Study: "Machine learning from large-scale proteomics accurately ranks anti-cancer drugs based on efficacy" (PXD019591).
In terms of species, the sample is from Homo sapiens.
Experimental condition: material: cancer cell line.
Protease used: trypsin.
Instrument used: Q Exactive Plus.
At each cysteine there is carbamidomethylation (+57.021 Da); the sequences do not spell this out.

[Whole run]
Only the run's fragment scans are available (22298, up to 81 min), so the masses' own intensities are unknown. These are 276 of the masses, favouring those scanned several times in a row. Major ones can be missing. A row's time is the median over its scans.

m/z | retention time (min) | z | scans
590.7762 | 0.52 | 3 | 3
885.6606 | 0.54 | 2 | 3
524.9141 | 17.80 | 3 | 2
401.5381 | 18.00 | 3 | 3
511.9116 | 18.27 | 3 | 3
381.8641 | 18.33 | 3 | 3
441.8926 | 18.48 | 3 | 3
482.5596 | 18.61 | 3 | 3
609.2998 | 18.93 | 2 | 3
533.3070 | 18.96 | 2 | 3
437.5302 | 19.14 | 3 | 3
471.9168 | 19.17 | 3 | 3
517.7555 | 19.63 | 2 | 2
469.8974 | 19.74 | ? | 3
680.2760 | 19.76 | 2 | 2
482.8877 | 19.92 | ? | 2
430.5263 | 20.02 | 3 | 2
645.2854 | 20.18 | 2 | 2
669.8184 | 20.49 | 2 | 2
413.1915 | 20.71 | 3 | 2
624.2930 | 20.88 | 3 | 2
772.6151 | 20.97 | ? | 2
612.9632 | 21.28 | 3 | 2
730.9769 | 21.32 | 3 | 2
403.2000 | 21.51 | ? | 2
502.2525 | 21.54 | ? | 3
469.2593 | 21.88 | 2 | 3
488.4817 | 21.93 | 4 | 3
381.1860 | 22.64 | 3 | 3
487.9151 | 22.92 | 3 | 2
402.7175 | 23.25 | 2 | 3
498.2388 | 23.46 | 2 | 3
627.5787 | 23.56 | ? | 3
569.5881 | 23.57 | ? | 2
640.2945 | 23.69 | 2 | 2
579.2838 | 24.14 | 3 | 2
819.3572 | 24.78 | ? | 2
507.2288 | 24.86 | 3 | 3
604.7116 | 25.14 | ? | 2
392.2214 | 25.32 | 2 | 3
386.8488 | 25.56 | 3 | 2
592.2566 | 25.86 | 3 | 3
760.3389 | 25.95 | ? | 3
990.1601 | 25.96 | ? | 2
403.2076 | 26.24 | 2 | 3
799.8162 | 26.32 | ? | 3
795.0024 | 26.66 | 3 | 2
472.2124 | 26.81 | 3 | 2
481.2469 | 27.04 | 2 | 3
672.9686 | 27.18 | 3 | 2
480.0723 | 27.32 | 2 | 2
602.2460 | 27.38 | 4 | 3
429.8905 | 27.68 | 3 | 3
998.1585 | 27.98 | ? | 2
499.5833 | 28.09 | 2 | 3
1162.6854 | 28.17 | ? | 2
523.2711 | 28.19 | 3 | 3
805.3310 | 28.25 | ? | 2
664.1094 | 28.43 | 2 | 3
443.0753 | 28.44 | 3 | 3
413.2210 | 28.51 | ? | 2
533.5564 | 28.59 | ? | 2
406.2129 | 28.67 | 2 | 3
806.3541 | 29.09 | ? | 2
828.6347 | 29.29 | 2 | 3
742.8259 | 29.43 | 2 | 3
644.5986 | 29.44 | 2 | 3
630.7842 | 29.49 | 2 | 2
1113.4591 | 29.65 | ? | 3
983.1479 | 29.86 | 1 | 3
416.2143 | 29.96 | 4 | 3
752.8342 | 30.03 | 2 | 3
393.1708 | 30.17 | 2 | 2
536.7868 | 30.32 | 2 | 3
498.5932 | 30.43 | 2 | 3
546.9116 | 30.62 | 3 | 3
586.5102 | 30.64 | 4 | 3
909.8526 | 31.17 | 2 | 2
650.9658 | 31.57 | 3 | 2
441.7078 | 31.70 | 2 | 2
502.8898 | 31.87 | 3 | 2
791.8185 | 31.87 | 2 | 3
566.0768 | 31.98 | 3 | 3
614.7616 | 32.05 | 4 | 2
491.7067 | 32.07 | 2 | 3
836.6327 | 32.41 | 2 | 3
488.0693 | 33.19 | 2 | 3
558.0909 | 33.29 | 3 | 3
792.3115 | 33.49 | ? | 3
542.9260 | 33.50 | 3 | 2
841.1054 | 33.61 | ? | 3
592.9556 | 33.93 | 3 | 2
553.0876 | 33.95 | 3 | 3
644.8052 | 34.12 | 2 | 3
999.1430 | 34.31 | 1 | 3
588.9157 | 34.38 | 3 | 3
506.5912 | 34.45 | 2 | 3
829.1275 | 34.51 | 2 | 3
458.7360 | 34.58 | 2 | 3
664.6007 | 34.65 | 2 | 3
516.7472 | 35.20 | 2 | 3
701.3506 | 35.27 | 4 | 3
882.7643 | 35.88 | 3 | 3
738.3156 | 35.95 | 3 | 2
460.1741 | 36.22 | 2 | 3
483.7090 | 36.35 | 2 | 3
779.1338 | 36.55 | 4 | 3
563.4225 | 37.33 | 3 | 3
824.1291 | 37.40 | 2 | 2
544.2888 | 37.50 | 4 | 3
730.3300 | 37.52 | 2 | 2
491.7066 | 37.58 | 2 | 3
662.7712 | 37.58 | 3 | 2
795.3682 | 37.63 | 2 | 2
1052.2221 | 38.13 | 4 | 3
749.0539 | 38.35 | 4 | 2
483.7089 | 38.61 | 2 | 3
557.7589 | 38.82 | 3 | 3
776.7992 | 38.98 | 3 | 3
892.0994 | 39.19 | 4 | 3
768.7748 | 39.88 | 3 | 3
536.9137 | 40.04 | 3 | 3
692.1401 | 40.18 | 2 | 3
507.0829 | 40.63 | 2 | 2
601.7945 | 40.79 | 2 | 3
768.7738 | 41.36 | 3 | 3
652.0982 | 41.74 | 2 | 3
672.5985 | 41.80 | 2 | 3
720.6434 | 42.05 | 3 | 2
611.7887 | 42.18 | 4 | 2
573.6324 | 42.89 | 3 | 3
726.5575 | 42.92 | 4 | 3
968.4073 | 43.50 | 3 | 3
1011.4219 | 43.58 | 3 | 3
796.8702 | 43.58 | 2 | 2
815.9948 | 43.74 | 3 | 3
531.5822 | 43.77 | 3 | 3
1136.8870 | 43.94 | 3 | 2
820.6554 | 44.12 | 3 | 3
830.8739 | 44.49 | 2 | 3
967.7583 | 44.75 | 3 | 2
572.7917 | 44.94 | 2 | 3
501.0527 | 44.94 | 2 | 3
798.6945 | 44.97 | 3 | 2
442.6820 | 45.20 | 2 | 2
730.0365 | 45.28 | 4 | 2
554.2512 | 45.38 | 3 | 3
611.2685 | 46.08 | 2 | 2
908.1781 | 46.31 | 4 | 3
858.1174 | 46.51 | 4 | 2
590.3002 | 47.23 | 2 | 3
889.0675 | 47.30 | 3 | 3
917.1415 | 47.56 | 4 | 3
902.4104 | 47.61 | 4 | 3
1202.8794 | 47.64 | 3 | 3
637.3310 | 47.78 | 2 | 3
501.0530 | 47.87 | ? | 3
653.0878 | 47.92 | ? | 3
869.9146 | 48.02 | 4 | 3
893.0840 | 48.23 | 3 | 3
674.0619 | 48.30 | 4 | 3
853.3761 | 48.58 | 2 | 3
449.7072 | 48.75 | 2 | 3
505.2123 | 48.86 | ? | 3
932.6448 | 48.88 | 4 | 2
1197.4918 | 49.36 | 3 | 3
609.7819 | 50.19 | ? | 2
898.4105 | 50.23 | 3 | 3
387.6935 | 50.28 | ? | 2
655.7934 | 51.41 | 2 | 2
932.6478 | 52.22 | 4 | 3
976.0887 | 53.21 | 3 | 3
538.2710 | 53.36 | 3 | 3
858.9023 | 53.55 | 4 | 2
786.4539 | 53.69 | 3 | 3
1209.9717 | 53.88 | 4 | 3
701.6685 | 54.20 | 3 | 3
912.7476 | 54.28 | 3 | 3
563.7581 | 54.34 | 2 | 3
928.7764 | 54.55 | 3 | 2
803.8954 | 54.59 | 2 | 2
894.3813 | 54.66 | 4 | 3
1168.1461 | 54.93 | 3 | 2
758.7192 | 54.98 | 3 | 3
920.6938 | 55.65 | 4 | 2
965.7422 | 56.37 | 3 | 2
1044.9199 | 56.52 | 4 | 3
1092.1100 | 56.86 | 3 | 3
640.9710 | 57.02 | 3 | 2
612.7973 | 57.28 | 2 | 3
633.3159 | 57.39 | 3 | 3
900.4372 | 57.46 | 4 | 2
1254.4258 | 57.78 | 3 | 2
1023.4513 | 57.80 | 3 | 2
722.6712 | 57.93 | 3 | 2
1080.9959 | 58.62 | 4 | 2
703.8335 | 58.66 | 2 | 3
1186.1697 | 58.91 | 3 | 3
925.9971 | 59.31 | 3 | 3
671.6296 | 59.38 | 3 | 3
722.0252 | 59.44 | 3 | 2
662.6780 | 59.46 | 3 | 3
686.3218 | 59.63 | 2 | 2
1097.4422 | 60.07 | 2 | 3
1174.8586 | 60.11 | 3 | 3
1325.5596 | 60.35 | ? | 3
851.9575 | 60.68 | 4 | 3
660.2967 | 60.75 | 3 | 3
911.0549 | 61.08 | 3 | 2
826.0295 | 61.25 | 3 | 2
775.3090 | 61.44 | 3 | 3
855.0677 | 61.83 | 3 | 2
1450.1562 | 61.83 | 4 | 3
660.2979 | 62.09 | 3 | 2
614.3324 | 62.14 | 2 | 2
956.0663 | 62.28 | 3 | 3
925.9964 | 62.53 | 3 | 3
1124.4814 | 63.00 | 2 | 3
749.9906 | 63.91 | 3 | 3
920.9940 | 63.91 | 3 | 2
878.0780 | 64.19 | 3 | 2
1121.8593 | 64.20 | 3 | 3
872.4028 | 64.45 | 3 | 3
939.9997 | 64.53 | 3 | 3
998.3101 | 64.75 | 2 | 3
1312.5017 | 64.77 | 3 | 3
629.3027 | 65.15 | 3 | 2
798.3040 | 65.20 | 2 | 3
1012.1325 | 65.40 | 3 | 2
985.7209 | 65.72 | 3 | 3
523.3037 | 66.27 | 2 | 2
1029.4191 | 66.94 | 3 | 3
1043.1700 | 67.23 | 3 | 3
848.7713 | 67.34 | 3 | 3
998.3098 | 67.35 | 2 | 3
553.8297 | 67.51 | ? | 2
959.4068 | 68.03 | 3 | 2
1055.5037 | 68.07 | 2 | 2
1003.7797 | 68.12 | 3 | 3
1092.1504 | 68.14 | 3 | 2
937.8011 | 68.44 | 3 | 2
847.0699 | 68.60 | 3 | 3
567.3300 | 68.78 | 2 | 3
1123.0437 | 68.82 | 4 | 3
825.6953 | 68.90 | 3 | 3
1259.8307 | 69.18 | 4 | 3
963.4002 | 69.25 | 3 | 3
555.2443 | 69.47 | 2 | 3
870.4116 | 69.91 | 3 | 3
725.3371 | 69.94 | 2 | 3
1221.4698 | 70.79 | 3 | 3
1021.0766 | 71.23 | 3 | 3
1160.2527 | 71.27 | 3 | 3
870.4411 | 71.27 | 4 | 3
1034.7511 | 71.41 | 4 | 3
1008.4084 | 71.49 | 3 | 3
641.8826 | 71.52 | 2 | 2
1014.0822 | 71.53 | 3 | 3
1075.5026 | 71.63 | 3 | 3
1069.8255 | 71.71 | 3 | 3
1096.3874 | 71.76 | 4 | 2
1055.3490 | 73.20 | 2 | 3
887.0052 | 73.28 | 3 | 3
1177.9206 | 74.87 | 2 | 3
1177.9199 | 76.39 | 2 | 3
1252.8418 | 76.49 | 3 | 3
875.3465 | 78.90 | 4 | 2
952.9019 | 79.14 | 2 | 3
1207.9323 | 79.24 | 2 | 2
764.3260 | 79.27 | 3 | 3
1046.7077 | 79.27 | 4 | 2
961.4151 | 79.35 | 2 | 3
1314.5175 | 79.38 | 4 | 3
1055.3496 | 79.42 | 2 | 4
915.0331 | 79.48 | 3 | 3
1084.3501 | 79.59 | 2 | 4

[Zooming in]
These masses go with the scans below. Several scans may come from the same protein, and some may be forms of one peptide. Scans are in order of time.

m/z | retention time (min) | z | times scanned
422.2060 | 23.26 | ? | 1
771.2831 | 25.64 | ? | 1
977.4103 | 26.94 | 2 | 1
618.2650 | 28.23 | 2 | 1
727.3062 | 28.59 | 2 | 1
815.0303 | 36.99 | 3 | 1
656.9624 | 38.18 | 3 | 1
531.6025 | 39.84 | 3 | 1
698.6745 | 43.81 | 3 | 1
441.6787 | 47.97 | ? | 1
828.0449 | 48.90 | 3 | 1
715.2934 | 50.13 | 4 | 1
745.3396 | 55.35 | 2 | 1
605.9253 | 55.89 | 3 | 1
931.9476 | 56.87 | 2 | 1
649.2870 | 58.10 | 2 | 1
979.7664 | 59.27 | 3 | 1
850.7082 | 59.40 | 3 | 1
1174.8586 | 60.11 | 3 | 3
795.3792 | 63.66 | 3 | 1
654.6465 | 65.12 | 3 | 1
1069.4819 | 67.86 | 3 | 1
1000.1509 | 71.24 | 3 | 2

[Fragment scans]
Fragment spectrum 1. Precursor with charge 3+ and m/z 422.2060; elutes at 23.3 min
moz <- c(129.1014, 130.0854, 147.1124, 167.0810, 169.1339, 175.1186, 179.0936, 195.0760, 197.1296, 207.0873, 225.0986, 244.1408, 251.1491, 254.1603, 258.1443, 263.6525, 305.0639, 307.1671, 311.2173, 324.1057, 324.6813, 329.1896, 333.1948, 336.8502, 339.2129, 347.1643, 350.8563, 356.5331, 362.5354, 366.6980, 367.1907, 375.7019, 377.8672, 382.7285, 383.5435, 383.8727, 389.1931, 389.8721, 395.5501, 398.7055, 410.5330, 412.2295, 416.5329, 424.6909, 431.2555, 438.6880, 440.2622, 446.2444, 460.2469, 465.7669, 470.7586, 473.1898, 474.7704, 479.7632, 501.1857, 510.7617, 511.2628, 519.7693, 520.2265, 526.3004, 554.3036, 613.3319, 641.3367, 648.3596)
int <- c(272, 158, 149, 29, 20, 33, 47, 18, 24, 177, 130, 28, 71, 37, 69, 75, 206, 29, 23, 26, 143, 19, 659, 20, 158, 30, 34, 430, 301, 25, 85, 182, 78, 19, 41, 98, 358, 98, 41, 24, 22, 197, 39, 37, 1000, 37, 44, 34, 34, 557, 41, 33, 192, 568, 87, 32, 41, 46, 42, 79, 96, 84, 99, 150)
Best match: RS(+79.97)LTNSHLEK, likely, 80% or RSLT(+79.97)NSHLEK, unlikely, 20%
The doubt is over which residue is modified.
Ions assigned under the best match:
129.1014 y1-H2O+
339.2129 b3-H3PO4+
130.0854 y1-NH3+
147.1124 y1+
641.3367 b6-H3PO4+
554.3036 b5-H3PO4+
613.3319 y5+
526.3004 y4+
263.6525 y4++
258.1443 y2-H2O+
440.2622 b4-H3PO4+
520.2265 b4-H2O+
511.2628 b9-H3PO4++ M+1
416.5329 precursor-NH3+++
438.6880 b7++
446.2444 b8-H3PO4++
510.7617 b9-H3PO4++
307.1671 y5++
324.1057 b2+

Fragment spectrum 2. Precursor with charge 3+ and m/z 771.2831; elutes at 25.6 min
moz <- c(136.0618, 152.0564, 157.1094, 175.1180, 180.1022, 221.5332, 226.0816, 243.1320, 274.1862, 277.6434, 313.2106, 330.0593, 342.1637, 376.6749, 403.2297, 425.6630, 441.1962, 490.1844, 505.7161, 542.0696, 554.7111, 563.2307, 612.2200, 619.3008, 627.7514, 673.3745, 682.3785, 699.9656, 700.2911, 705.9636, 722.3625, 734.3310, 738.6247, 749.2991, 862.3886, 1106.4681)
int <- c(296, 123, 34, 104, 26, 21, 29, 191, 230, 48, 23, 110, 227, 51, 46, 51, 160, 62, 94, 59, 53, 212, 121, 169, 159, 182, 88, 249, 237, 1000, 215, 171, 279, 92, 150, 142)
Best match: RRGDS(+79.97)ES(+79.97)EEDEQDSEEVR, confident, 99%
Ions assigned:
738.6247 precursor-H3PO4+++
274.1862 y2+
342.1637 b6-H3PO4++
243.1320 b4++
734.3310 y6+
619.3008 y5+
862.3886 y7+
1106.4681 y9+
612.2200 b10-H3PO4++
175.1180 y1+
490.1844 b8-H3PO4++
554.7111 b9-H3PO4++
425.6630 b7-H3PO4++
277.6434 b5-H3PO4++
403.2297 y3+
157.1094 b2++
313.2106 b2+

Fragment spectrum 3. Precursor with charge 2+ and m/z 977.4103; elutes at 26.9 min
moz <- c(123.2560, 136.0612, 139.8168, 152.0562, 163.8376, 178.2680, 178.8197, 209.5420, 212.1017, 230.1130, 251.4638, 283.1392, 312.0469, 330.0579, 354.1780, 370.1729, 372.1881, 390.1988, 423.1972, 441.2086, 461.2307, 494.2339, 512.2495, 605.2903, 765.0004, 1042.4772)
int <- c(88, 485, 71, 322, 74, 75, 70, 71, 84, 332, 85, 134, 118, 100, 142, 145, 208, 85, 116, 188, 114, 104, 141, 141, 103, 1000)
Best match: SAAAASAASGS(+79.97)PGPGEGSAGGEK, possible, 55% or SAAAASAAS(+79.97)GSPGPGEGSAGGEK, unlikely, 20% or SAAAAS(+79.97)AASGSPGPGEGSAGGEK, unlikely, 10%
The doubt is over which residue is modified.
Ions assigned under the best match:
1042.4772 y12+
230.1130 b3+
372.1881 b5+
441.2086 b6-H2O+
354.1780 b5-H2O+
605.2903 y7+
512.2495 b7-H2O+
283.1392 b4-H2O+
461.2307 y5+
390.1988 y4+
212.1017 b3-H2O+

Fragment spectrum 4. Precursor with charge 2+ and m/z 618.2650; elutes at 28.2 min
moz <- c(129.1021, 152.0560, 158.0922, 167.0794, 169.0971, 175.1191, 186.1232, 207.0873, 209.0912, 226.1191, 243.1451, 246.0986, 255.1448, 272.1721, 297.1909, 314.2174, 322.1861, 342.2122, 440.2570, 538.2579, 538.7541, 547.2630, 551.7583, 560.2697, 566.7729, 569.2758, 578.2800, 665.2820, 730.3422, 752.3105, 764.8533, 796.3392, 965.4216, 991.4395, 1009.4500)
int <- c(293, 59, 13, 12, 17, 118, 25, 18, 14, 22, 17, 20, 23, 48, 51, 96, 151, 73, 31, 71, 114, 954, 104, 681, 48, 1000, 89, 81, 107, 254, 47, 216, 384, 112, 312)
Best match: KGGVS(+79.97)CGTSFR, possible, 55% or KGGVSCGTS(+79.97)FR, unlikely, 30% or KGGVSCGT(+79.97)SFR, unlikely, 10%
The doubt is over which residue is modified.
Ions assigned under the best match:
569.2758 precursor-H3PO4++
1009.4500 y10-H3PO4+
796.3392 y7-H3PO4+
322.1861 y2+
175.1191 y1+
314.2174 a4+
342.2122 b4+
186.1232 b2+
226.1191 b3-NH3+
169.0971 b2-NH3+
243.1451 b3+
158.0922 y1-NH3+

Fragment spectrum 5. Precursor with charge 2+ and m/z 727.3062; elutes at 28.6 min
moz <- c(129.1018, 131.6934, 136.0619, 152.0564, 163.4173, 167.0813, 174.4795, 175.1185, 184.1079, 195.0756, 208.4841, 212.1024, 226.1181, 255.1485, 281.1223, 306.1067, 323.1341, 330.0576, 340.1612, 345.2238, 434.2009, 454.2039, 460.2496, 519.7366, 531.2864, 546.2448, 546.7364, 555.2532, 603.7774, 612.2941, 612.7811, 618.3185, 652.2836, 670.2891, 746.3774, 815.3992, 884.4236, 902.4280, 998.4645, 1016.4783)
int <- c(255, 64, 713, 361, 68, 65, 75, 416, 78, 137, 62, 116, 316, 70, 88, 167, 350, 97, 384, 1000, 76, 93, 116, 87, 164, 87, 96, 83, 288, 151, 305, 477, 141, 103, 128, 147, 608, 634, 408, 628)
Best match: NPQNSS(+79.97)QSADGLR, probable, 95%
Ions assigned:
345.2238 y3+
902.4280 y9-H3PO4+
1016.4783 y10-H3PO4+
618.3185 y6+
175.1185 y1+
340.1612 b3+
323.1341 b3-NH3+
226.1181 int PQ
531.2864 y5+
815.3992 y8-H3PO4+
195.0756 b2-NH3+
746.3774 y7+
460.2496 y4+
212.1024 b2+
670.2891 y12++
454.2039 b4+
184.1079 a2+

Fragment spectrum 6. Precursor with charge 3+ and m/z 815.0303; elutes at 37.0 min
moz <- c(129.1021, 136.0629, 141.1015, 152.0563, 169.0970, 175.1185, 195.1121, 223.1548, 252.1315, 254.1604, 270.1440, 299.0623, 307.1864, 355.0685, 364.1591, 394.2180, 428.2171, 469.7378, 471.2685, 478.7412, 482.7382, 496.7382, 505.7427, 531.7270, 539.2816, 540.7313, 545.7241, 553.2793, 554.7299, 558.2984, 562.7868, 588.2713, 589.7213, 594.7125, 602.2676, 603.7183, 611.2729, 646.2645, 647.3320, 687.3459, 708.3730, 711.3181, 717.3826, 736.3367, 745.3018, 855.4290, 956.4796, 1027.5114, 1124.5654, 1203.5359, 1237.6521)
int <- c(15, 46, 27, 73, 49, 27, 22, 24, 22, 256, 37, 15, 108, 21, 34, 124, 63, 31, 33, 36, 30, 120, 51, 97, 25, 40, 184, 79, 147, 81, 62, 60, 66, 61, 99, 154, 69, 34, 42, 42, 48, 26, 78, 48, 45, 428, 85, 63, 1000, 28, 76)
Best match: RPAS(+79.97)PSS(+79.97)PEHLPATPAESPAQR, likely, 70% or RPAS(+79.97)PS(+79.97)SPEHLPATPAESPAQR, unlikely, 20% or RPASPS(+79.97)S(+79.97)PEHLPATPAESPAQR, unlikely, 5%
The doubt is over which residue is modified.
Ions assigned under the best match:
1124.5654 y11+
855.4290 y8+
254.1604 b2+
603.7183 b10++
554.7299 b10-H3PO4++
394.2180 b4-H3PO4+
307.1864 b3-H2O+
956.4796 y9+
558.2984 y5+
1237.6521 y12+
611.2729 b11-H3PO4++
428.2171 y8++
1027.5114 y10+
562.7868 y11++
594.7125 b10-H2O++
505.7427 y10-NH3++
169.0970 int PA
745.3018 b7-H3PO4+
687.3459 y6+
270.1440 int PAT
478.7412 y9++
364.1591 int PEH
471.2685 y4+
469.7378 y9-H2O++
141.1015 int PA-CO
175.1185 y1+
252.1315 int PAT-H2O

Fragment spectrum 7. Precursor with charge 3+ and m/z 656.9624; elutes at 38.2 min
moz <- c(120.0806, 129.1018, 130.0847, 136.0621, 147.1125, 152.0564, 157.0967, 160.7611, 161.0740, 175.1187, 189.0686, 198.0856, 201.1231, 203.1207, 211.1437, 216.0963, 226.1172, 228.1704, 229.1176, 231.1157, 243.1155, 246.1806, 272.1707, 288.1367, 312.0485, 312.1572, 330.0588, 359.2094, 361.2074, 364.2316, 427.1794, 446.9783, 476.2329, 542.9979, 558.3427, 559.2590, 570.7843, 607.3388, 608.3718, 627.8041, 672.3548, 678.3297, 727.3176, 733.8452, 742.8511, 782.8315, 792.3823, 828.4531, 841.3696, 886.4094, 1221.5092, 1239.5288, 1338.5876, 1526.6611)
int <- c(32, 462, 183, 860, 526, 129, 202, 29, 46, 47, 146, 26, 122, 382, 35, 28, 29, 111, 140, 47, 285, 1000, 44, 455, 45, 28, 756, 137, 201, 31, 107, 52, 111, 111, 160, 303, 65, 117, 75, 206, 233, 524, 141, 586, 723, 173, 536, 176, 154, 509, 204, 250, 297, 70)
Best match: VGMVETNS(+79.97)QDRPVDDVK, confident, 99%
Ions assigned:
246.1806 y2+
742.8511 y13-H3PO4++
792.3823 y14-H3PO4++
147.1125 y1+
678.3297 y12-H3PO4++
886.4094 y16-H3PO4++
129.1018 a2+
288.1367 b3+
203.1207 int MV-CO
672.3548 y6+
627.8041 y11-H3PO4++
1221.5092 y10-NH3+
157.0967 b2+
361.2074 y3+
130.0847 y1-NH3+
828.4531 y7+
782.8315 y13-H2O++
841.3696 y14++
189.0686 int GM
727.3176 y12++
229.1176 int VE
201.1231 int VE-CO
228.1704 y2-H2O+
476.2329 y4+
427.1794 int PVDD
570.7843 y10-H3PO4++
231.1157 int MV
161.0740 int GM-CO
312.1572 int PVD
216.0963 int TN
198.0856 int TN-H2O

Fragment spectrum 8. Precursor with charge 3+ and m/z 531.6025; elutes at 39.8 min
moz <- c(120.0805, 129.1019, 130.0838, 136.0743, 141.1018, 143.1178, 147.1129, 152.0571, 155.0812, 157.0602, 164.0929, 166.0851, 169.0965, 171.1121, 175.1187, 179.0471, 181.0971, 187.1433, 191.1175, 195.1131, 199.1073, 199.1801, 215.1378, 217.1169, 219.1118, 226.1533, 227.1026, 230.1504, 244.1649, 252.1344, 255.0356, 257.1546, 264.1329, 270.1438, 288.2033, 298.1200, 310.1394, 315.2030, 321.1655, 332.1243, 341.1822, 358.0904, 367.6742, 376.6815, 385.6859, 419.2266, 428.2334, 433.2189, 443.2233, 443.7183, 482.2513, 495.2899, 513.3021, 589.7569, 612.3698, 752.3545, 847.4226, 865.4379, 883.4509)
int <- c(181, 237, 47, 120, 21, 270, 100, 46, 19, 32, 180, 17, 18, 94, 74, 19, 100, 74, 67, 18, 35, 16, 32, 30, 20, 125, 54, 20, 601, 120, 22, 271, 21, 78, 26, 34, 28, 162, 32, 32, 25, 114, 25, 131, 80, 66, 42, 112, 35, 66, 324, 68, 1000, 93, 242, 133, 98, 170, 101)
Best match: SSGKT(+79.97)PETLVPTAPK, possible, 40% or SS(+79.97)GKTPETLVPTAPK, unlikely, 25% or S(+79.97)SGKTPETLVPTAPK, unlikely, 25% or SSGKTPET(+79.97)LVPTAPK, unlikely, 10%
The doubt is over which residue is modified.
Ions assigned under the best match:
513.3021 y5+
244.1649 y2+
257.1546 y5++
612.3698 y6+
129.1019 y1-H2O+
315.2030 y3+
226.1533 y2-H2O+
252.1344 int PTA-H2O
883.4509 b9-H3PO4+
181.0971 int PT-H2O
147.1129 y1+
171.1121 int PT-CO
385.6859 b8-H3PO4++
270.1438 int PTA
187.1433 int TL-CO
495.2899 y5-H2O+
227.1026 int PE
130.0838 y1-NH3+
199.1073 int PT
443.2233 b5-H3PO4+
157.0602 b2-H2O+
215.1378 int TL
141.1018 int AP-CO
169.0965 int AP

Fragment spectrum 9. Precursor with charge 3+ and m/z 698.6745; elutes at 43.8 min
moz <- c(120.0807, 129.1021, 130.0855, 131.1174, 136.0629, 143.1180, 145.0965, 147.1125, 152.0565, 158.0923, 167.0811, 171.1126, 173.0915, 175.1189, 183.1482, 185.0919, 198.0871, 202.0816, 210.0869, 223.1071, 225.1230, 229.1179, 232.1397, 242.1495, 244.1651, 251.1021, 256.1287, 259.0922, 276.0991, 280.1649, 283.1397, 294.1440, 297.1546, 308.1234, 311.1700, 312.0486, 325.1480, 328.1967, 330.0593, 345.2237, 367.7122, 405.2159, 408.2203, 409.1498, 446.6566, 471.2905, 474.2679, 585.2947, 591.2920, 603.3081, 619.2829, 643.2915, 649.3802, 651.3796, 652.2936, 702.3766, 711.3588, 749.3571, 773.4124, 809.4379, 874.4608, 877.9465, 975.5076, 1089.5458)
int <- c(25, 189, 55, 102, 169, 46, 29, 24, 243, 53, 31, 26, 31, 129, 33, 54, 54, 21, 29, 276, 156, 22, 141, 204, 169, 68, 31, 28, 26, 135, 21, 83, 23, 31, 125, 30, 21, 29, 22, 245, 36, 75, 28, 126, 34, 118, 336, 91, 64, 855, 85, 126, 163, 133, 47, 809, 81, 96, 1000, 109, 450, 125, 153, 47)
Best match: LQS(+79.97)PIKEENTTAVEEIGR, confident, 99%
Ions assigned:
773.4124 y7+
603.3081 y5+
702.3766 y6+
874.4608 y8+
474.2679 y4+
345.2237 y3+
242.1495 b2+
225.1230 b2-NH3+
975.5076 y9+
232.1397 y2+
175.1189 y1+
409.1498 b3+
311.1700 b3-H3PO4+
877.9465 y16-H3PO4++
585.2947 y5-H2O+
619.2829 b5+
591.2920 a5+
158.0923 y1-NH3+
1089.5458 y10+
652.2936 b11-H2O++
143.1180 int AV-CO
173.0915 int TA
328.1967 y3-NH3+
145.0965 int TA-CO
259.0922 int EE
408.2203 b4-H3PO4+
171.1126 int AV
229.1179 int VE

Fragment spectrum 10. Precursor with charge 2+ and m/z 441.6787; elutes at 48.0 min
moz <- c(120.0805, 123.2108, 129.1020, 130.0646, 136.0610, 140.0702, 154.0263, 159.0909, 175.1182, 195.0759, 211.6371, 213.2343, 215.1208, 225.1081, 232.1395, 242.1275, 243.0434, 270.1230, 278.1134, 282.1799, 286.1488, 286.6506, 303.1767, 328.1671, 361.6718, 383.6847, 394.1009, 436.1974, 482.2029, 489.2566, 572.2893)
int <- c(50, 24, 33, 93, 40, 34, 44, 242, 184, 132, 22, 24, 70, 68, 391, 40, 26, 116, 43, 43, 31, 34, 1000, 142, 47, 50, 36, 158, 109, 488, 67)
Best match: (-17.03)-QTT(+79.97)WAGR, likely, 65% or (-17.03)-QT(+79.97)TWAGR, unlikely, 35%
The doubt is over which residue is modified.
Ions assigned under the best match:
303.1767 y3+
489.2566 y4+
232.1395 y2+
159.0909 Imm-W
175.1182 y1+
195.0759 b2-H2O+
482.2029 b4-H3PO4+
572.2893 y5-H3PO4+
394.1009 b3+
286.6506 y5-H3PO4++
286.1488 y3-NH3+

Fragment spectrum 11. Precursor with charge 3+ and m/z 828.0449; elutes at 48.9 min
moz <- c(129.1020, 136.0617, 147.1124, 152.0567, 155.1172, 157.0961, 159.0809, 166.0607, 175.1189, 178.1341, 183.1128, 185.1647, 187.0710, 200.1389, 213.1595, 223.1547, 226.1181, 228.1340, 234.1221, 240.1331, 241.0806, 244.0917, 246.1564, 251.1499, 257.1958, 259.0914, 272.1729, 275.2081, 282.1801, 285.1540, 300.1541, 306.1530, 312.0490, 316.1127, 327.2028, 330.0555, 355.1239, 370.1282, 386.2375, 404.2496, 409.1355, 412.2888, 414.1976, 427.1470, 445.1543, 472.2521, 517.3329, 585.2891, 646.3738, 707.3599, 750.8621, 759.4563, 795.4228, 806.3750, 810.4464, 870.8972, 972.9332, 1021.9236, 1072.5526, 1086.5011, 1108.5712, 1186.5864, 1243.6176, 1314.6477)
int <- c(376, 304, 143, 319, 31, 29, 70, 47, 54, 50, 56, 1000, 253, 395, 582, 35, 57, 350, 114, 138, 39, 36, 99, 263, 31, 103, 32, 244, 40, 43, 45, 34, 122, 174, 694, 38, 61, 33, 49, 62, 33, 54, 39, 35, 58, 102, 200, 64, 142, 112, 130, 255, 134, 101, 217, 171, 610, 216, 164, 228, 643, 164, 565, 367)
Best match: unidentified

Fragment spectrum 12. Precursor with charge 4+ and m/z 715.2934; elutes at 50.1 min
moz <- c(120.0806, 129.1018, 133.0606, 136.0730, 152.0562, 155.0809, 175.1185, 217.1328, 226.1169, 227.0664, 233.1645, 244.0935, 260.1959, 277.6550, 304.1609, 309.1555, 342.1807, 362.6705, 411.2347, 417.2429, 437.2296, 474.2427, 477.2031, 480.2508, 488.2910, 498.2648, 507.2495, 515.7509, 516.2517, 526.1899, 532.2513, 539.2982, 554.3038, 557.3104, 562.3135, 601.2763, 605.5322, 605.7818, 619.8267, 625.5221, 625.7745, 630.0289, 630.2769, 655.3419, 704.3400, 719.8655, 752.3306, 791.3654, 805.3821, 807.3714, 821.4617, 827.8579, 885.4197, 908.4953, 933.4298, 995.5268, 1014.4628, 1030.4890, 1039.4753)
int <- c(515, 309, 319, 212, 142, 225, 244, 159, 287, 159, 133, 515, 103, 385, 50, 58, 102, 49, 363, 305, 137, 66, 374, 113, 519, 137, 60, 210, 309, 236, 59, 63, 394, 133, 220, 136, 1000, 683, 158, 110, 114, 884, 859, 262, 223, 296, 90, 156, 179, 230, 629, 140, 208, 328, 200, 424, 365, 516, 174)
Best match: DQPPFGDS(+79.97)DDS(+79.97)VEADKSSPGIHLER, confident, 99%
Ions assigned:
821.4617 y7+
244.0935 b2+
120.0806 Imm-F
995.5268 y9+
554.3038 y4+
277.6550 y4++
411.2347 y7++
908.4953 y8+
417.2429 y3+
719.8655 y13++
655.3419 y12++
175.1185 y1+
562.3135 y10++
227.0664 b2-NH3+
619.8267 y11++
437.2296 y12+++
498.2648 y9++
480.2508 y13+++
342.1807 int PPF
304.1609 y2+

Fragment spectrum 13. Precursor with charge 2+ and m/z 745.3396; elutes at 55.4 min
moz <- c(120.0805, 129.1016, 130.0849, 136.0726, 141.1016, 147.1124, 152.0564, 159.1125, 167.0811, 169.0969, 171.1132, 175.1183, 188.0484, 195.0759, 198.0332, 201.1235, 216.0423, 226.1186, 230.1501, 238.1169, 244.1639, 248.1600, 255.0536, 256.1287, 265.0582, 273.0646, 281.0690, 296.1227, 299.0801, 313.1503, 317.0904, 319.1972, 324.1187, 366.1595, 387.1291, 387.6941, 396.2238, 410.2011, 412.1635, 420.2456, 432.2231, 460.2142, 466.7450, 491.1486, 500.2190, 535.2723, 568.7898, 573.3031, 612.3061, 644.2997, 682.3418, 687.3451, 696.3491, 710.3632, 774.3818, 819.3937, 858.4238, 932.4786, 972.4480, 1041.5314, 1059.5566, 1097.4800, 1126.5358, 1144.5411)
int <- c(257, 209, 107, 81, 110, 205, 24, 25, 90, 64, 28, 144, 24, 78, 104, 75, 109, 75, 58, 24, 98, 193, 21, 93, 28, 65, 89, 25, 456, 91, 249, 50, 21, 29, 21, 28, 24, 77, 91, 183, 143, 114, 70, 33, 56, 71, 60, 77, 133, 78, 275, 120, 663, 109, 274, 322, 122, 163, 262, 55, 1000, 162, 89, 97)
Best match: S(+79.97)VSGFLHFDTATK, confident, 98%
Ions assigned:
696.3491 precursor-H3PO4++
819.3937 y7+
682.3418 y6+
972.4480 b9-H3PO4+
120.0805 Imm-F
129.1016 y1-H2O+
147.1124 y1+
248.1600 y2+
420.2456 y4+
932.4786 y8+
612.3061 y11++
460.2142 b5-H3PO4+
710.3632 b7-H3PO4+
130.0849 y1-NH3+
1144.5411 b11-H3PO4+
256.1287 b3-H3PO4+
313.1503 b4-H3PO4+
573.3031 b6-H3PO4+
410.2011 y7++
535.2723 y5+
466.7450 y8++
169.0969 b2-H3PO4+
568.7898 y10++
230.1501 y2-H2O+
319.1972 y3+

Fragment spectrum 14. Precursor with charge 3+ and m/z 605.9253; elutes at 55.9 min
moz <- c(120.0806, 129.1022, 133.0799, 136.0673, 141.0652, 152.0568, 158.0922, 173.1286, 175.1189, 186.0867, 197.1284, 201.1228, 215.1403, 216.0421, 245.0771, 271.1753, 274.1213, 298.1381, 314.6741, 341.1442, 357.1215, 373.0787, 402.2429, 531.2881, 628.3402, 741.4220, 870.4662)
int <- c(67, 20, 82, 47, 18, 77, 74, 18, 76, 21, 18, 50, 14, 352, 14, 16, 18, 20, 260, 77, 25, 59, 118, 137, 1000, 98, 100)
Best match: NAEDCLY(+79.97)ELPENIR, confident, 99%
Ions assigned:
628.3402 y5+
216.0421 Imm-Y(ph)
314.6741 y5++
531.2881 y4+
402.2429 y3+
870.4662 y7+
741.4220 y6+
341.1442 int PEN
175.1189 y1+
158.0922 a2+
373.0787 int Y(+79.97)E
357.1215 int LY(+79.97)
186.0867 b2+
274.1213 int CL
271.1753 y2-NH3+
245.0771 int ED

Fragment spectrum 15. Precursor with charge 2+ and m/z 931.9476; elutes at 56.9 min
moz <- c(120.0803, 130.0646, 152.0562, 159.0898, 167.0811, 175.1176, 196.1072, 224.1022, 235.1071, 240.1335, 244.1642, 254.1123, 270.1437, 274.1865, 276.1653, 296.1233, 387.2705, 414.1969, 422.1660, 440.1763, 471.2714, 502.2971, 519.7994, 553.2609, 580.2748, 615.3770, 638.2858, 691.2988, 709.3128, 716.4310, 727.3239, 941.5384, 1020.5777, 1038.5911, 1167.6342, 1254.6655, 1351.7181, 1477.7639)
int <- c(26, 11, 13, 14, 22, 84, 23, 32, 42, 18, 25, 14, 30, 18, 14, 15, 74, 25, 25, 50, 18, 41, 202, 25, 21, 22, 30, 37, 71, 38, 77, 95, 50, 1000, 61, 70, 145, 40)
Best match: SSLGS(+79.97)PSEPPQTLDLVR, probable, 90% or SS(+79.97)LGSPSEPPQTLDLVR, unlikely, 5%
The doubt is over which residue is modified.
Ions assigned under the best match:
1038.5911 y9+
519.7994 y9++
1351.7181 y12+
941.5384 y8+
175.1176 y1+
727.3239 b8-H3PO4+
387.2705 y3+
1254.6655 y11+
1167.6342 y10+
1020.5777 y9-H2O+
502.2971 y4+
1477.7639 y14-H3PO4+
716.4310 y6+
270.1437 b3-H2O+
414.1969 b5-H3PO4+
615.3770 y5+
274.1865 y2+
471.2714 y8++

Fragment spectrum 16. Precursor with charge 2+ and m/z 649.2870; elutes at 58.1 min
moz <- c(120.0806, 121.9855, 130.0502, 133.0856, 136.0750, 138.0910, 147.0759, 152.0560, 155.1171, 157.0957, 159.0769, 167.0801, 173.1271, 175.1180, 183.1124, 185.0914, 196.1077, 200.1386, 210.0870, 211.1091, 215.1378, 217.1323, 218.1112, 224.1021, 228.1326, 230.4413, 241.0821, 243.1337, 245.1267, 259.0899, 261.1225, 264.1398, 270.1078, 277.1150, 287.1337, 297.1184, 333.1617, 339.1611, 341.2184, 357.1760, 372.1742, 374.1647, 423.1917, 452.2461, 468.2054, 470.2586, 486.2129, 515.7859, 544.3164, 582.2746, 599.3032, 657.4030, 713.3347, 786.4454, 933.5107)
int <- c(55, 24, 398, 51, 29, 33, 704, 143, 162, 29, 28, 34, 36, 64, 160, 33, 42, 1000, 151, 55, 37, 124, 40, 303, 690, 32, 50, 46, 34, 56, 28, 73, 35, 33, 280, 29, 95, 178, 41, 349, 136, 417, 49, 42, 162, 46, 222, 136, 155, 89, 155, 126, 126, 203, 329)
Best match: NLEELNISS(+79.97)AQ, possible, 60% or NLEELNIS(+79.97)SAQ, possible, 40%
The doubt is over which residue is modified.
Ions assigned under the best match:
200.1386 a2+
147.0759 y1+
228.1326 b2+
374.1647 y4-H3PO4+
130.0502 y1-NH3+
357.1760 b3+
287.1337 y3-H3PO4+
486.2129 b4+
339.1611 b3-H2O+
468.2054 b4-H2O+
599.3032 b5+
372.1742 int LEE
713.3347 b6+
582.2746 b5-NH3+
259.0899 int EE
211.1091 b2-NH3+
241.0821 int EE-H2O
470.2586 int ELNI
243.1337 int LE
341.2184 int LNI
218.1112 y2+
215.1378 int LE-CO

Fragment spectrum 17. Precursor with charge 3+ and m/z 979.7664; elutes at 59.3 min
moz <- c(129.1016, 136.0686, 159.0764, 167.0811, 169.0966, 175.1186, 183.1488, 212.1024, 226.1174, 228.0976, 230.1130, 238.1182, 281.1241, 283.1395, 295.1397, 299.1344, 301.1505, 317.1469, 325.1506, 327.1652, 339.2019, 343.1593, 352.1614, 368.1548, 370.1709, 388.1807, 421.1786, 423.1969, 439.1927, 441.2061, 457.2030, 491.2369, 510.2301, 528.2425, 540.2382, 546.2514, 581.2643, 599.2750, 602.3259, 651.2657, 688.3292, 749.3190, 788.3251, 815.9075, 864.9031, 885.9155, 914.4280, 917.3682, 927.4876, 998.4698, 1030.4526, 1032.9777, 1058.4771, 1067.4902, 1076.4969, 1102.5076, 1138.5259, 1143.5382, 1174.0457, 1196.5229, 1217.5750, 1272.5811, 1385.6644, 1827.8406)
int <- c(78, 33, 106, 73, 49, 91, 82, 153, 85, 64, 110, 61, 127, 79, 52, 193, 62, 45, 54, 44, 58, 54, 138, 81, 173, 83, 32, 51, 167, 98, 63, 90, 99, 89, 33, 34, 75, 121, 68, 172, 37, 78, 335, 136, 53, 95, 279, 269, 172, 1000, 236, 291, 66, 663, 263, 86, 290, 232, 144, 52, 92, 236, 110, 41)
Best match: ASASASAAASS(+79.97)PAGGGAEALELLEHCGVCR, confident, 98%
Ions assigned:
998.4698 y19++
788.3251 y6+
1032.9777 y20-H3PO4++
914.4280 y17++
917.3682 y7+
1076.4969 y21-H3PO4++
1030.4526 y8+
1272.5811 y10+
1143.5382 y9+
299.1344 b4-H2O+
370.1709 b5-H2O+
651.2657 y5+
212.1024 b3-H2O+
599.2750 b8-H2O+
1385.6644 y11+
230.1130 b3+
159.0764 b2+
885.9155 y16++
175.1186 y1+
491.2369 y4+
528.2425 b7-H2O+
226.1174 int PAG
388.1807 b5+
283.1395 int PAGG
457.2030 b6-H2O+
301.1505 int ASAA
1196.5229 y23++
169.0966 int PA
317.1469 b4+
1827.8406 y17+
688.3292 b9+
546.2514 b7+

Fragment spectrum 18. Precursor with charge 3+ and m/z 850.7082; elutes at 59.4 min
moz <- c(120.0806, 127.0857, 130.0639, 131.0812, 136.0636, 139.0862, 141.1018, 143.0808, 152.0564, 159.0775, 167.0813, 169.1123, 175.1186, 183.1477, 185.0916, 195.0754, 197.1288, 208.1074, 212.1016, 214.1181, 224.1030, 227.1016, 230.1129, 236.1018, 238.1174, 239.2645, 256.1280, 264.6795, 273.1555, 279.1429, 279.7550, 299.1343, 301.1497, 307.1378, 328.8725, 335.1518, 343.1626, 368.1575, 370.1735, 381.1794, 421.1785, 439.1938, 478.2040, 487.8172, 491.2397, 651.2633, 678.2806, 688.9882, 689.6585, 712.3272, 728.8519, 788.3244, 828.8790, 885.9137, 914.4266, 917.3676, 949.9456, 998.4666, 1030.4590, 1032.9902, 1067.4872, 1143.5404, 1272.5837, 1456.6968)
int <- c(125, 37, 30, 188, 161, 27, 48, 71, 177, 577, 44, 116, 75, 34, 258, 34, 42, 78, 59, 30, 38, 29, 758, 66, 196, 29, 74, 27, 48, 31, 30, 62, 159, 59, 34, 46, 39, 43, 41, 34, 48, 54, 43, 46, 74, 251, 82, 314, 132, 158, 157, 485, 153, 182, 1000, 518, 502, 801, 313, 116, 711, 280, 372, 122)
Relative to scan 17, the neutral mass is about 387.17 Da lighter. Recurring here: scan 17's y6+, y7+, y8+, y9+, y10+, y16++, y17++ and y19++. Shifted by that mass: that scan's b7+ to 159.0775 (b2+ here), b9+ to 301.1497 (b4+ here).
Best match: SAAASS(+79.97)PAGGGAEALELLEHCGVCR, likely, 75% or SAAAS(+79.97)SPAGGGAEALELLEHCGVCR, unlikely, 25%
The doubt is over which residue is modified.
Ions assigned under the best match:
914.4266 y17++
998.4666 y19++
230.1129 b3+
1067.4872 b14-H3PO4+
159.0775 b2+
917.3676 y7+
949.9456 y18++
788.3244 y6+
1272.5837 y10+
1030.4590 y8+
1143.5404 y9+
651.2633 y5+
131.0812 a2+
885.9137 y16++
301.1497 b4+
728.8519 y12++
828.8790 y14++
1456.6968 y12+
1032.9902 y20-H3PO4++
175.1186 y1+
491.2397 y4+
143.0808 int AA
212.1016 b3-H2O+
273.1555 a4+
335.1518 y2+
370.1735 b5-H2O+
214.1181 int AAA

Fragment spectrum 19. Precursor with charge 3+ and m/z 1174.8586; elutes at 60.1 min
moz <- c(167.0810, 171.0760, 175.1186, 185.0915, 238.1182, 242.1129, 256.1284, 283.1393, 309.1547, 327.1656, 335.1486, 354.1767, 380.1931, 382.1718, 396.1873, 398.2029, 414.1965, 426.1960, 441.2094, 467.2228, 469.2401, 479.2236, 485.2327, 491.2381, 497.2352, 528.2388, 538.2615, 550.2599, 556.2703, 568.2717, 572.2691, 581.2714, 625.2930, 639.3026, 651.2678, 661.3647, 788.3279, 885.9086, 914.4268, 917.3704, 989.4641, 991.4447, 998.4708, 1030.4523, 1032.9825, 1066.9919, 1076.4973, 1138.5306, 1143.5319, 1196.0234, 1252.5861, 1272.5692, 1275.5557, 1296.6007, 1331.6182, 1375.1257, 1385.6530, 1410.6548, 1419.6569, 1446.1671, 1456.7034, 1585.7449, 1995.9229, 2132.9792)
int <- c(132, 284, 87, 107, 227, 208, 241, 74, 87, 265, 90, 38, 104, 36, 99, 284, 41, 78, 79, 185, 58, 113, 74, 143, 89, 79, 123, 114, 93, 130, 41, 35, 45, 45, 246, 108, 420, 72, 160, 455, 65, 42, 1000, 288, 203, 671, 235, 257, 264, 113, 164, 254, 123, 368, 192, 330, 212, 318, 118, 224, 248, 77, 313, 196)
Relative to scan 17, this peptide measures about 585.28 Da heavier. The peaks in common include that scan's y7+, y8+, y9+, y10+, y11+, y16++, y17++ and y19++.
Best match: STAPSAAASASASAAASS(+79.97)PAGGGAEALELLEHCGVCR, probable, 95%
Ions assigned:
998.4708 y19++
917.3704 y7+
788.3279 y6+
1995.9229 y19+
1030.4523 y8+
398.2029 int PSAAA
171.0760 b2-H2O+
327.1656 int APSA
1143.5319 y9+
1272.5692 y10+
1456.7034 y12+
651.2678 y5+
256.1284 int APS
1076.4973 y21-H3PO4++
238.1182 int APS-H2O
1385.6530 y11+
242.1129 b3-H2O+
1032.9825 y20-H3PO4++
914.4268 y17++
491.2381 y4+
167.0810 int PS-H2O
568.2717 b7-H2O+
1275.5557 y25++
185.0915 int PS
380.1931 int LEH
335.1486 y2+
497.2352 b6-H2O+
175.1186 y1+
426.1960 b5-H2O+
1585.7449 y13+
283.1393 int PAGG
485.2327 int PSAAAS
885.9086 y16++
989.4641 y19-H2O++
639.3026 b8-H2O+
572.2691 y9++

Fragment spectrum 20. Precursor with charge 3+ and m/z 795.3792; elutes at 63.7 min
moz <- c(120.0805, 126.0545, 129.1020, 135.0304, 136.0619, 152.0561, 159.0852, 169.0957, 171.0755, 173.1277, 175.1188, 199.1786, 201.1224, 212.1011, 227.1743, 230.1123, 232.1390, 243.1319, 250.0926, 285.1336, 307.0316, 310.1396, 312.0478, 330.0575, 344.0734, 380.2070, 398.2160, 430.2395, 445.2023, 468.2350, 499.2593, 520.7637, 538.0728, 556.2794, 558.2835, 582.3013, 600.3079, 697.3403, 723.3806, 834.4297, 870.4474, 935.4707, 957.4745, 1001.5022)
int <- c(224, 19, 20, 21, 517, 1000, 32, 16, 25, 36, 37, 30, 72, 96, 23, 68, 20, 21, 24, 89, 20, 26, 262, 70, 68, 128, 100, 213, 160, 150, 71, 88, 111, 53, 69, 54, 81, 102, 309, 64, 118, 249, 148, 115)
Best match: HFLPLDFSTQVNSSLTS(+79.97)PTGR, probable, 95%
Ions assigned:
723.3806 b6+
120.0805 Imm-F
430.2395 y4+
957.4745 b8+
380.2070 b3-H2O+
870.4474 b7+
1001.5022 y10-H3PO4+
398.2160 b3+
285.1336 b2+
520.7637 b9-H2O++
600.3079 y6-H3PO4+
499.2593 y5-H3PO4+
175.1188 y1+
232.1390 y2+

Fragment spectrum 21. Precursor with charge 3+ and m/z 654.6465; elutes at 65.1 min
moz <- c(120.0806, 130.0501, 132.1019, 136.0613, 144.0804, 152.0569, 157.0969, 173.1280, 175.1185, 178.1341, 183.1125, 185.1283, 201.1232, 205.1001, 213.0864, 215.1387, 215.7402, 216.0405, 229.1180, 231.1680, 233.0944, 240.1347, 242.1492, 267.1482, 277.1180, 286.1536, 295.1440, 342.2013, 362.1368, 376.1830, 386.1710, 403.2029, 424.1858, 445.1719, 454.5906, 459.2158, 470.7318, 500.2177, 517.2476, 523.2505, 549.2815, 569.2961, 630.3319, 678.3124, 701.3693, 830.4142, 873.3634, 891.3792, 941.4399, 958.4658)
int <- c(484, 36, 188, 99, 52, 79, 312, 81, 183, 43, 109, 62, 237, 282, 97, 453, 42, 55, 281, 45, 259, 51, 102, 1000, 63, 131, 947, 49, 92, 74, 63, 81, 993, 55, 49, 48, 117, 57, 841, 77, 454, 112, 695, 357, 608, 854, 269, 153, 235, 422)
Best match: TMETVEEALQEAINNNR, confident, 99%
Ions assigned:
830.4142 y7+
517.2476 y4+
630.3319 y5+
701.3693 y6+
958.4658 y8+
205.1001 a2+
229.1180 int VE
873.3634 b8-H2O+
233.0944 b2+
201.1232 int TV
941.4399 y8-NH3+
175.1185 y1+
891.3792 b8+
470.7318 y8-H2O++
183.1125 int TV-H2O
242.1492 int LQ
362.1368 b3+
173.1280 int TV-CO
403.2029 y3+
386.1710 y3-NH3+
185.1283 int AL
500.2177 y4-NH3+
445.1719 b4-H2O+

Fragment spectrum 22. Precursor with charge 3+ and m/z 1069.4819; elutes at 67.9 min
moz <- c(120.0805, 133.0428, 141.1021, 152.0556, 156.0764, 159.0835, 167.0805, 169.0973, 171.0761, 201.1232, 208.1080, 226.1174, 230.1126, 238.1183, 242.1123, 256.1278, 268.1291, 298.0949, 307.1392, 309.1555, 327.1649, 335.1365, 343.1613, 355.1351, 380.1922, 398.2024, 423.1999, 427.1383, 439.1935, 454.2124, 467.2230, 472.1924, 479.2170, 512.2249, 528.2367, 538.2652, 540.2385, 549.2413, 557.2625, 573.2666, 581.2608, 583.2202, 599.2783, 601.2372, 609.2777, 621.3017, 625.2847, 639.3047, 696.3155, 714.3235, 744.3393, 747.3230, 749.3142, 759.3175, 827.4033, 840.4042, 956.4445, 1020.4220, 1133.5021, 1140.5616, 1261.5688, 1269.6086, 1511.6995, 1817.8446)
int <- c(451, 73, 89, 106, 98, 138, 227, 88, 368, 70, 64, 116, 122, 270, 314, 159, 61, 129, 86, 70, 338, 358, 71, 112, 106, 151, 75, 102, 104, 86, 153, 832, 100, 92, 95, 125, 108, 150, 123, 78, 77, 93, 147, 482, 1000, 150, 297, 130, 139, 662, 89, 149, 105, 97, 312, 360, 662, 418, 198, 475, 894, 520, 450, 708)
Relative to scan 19, the neutral mass is about 316.13 Da lighter. Shifted by that mass: scan 19's y5+ to 335.1365 (y3+ here), y6+ to 472.1924 (y4+ here), y7+ to 601.2372 (y5+ here), y8+ to 714.3235 (y6+ here), y9+ to 827.4033 (y7+ here).
Best match: S(+79.97)TAPSAAASASASAAASSPAGGGAEALELLEHCGV, possible, 50% or ST(+79.97)APSAAASASASAAASSPAGGGAEALELLEHCGV, unlikely, 10% or STAPS(+79.97)AAASASASAAASSPAGGGAEALELLEHCGV, unlikely, 10% or STAPSAAASAS(+79.97)ASAAASSPAGGGAEALELLEHCGV, unlikely, 5% or none of these, unlikely, 25%
The doubt is over which residue is modified.
Ions assigned under the best match:
472.1924 y4+
956.4445 y8+
714.3235 y6+
1269.6086 y11+
601.2372 y5+
1140.5616 y10+
1511.6995 y15+
171.0761 b2-H3PO4+
840.4042 y17++
335.1365 y3+
327.1649 int APSA
242.1123 b3-H3PO4+
827.4033 y7+
238.1183 int APS-H2O
256.1278 int APS
398.2024 int PSAAA
696.3155 y6-H2O+
639.3047 b8-H3PO4+
298.0949 int HC
230.1126 int SAA
226.1174 int PAG
380.1922 int LEH
427.1383 int EHC
583.2202 y5-H2O+
141.1021 int AP-CO
169.0973 int AP
133.0428 Imm-C(cam)
343.1613 int ASSP

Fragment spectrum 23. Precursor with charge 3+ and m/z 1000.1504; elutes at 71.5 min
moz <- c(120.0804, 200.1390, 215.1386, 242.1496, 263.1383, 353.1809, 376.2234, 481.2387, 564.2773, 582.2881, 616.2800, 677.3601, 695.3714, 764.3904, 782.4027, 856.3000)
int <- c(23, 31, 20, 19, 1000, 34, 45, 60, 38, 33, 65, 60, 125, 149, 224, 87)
Best match: VYHLSYLHN(+0.98)CET(+79.97)RRGQILLWSGSK, possible, 40% or VYHLSYLHNCET(+79.97)RRGQ(+0.98)ILLWSGSK, unlikely, 10% or none of these, possible, 50%
Ions assigned under the best match:
263.1383 b2+
782.4027 y13-H2O++
677.3601 y6+
564.2773 y5+
242.1496 int QI

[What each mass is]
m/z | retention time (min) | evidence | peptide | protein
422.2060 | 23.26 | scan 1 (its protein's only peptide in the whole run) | RS(+79.97)LTNSHLEK (site uncertain) | SLC38A1 (rests on one peptide)
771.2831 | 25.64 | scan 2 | RRGDS(+79.97)ES(+79.97)EEDEQDSEEVR | C9orf78
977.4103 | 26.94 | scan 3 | SAAAASAASGS(+79.97)PGPGEGSAGGEK (site uncertain) | TRIM28
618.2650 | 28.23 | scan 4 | KGGVS(+79.97)CGTSFR (site uncertain) | WAPL
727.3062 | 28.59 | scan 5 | NPQNSS(+79.97)QSADGLR | U2AF1
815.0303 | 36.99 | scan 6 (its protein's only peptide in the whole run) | RPAS(+79.97)PSS(+79.97)PEHLPATPAESPAQR (site uncertain) | SUDS3 (rests on one peptide)
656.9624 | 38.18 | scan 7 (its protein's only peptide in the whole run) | VGMVETNS(+79.97)QDRPVDDVK | PPIL1 (rests on one peptide)
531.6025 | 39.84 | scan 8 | SSGKT(+79.97)PETLVPTAPK (site uncertain) | MDC1
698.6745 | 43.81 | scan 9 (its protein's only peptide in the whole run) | LQS(+79.97)PIKEENTTAVEEIGR | MBIP (rests on one peptide)
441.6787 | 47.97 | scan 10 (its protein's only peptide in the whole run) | (-17.03)-QTT(+79.97)WAGR (site uncertain) | DENND4B (rests on one peptide)
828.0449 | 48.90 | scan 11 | not assigned | -
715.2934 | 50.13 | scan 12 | DQPPFGDS(+79.97)DDS(+79.97)VEADKSSPGIHLER | MDC1
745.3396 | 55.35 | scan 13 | S(+79.97)VSGFLHFDTATK | NUP205
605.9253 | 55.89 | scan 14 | NAEDCLY(+79.97)ELPENIR | C9orf78
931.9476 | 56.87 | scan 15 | SSLGS(+79.97)PSEPPQTLDLVR (site uncertain) | RPRD1A
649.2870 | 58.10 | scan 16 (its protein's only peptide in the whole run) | NLEELNISS(+79.97)AQ (site uncertain) | MRPS17 (rests on one peptide)
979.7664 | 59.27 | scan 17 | ASASASAAASS(+79.97)PAGGGAEALELLEHCGVCR | TRIM28
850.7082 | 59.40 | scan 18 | SAAASS(+79.97)PAGGGAEALELLEHCGVCR (site uncertain) | TRIM28
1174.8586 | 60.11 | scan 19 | STAPSAAASASASAAASS(+79.97)PAGGGAEALELLEHCGVCR | TRIM28
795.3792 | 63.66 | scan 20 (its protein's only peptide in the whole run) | HFLPLDFSTQVNSSLTS(+79.97)PTGR | RXRA (rests on one peptide)
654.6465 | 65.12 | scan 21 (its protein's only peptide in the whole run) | TMETVEEALQEAINNNR | HERC5 (rests on one peptide)
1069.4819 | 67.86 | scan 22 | S(+79.97)TAPSAAASASASAAASSPAGGGAEALELLEHCGV (uncertain) | TRIM28, if the peptide is right
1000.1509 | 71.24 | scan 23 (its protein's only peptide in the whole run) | VYHLSYLHN(+0.98)CET(+79.97)RRGQILLWSGSK (only a guess) | PDE6A, if the peptide is right (rests on one peptide)

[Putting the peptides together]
- Scans 2 and 14: 2 peptides of Splicing factor C9orf78 (C9orf78, Q9NZ63). These scans cover residues 11-28 and 141-154 of its 289 residues.
- Scans 3, 17, 18 and 19: 4 peptides of Transcription intermediary factor 1-beta (TRIM28, Q13263). These scans cover residues 9-31 and 33-69 of its 835 residues. Scan 22 may belong here too.
- Scans 8 and 12: 2 peptides of Mediator of DNA damage checkpoint protein 1 (MDC1, Q14676). These scans cover residues 488-512 and 1399-1413 of its 2089 residues.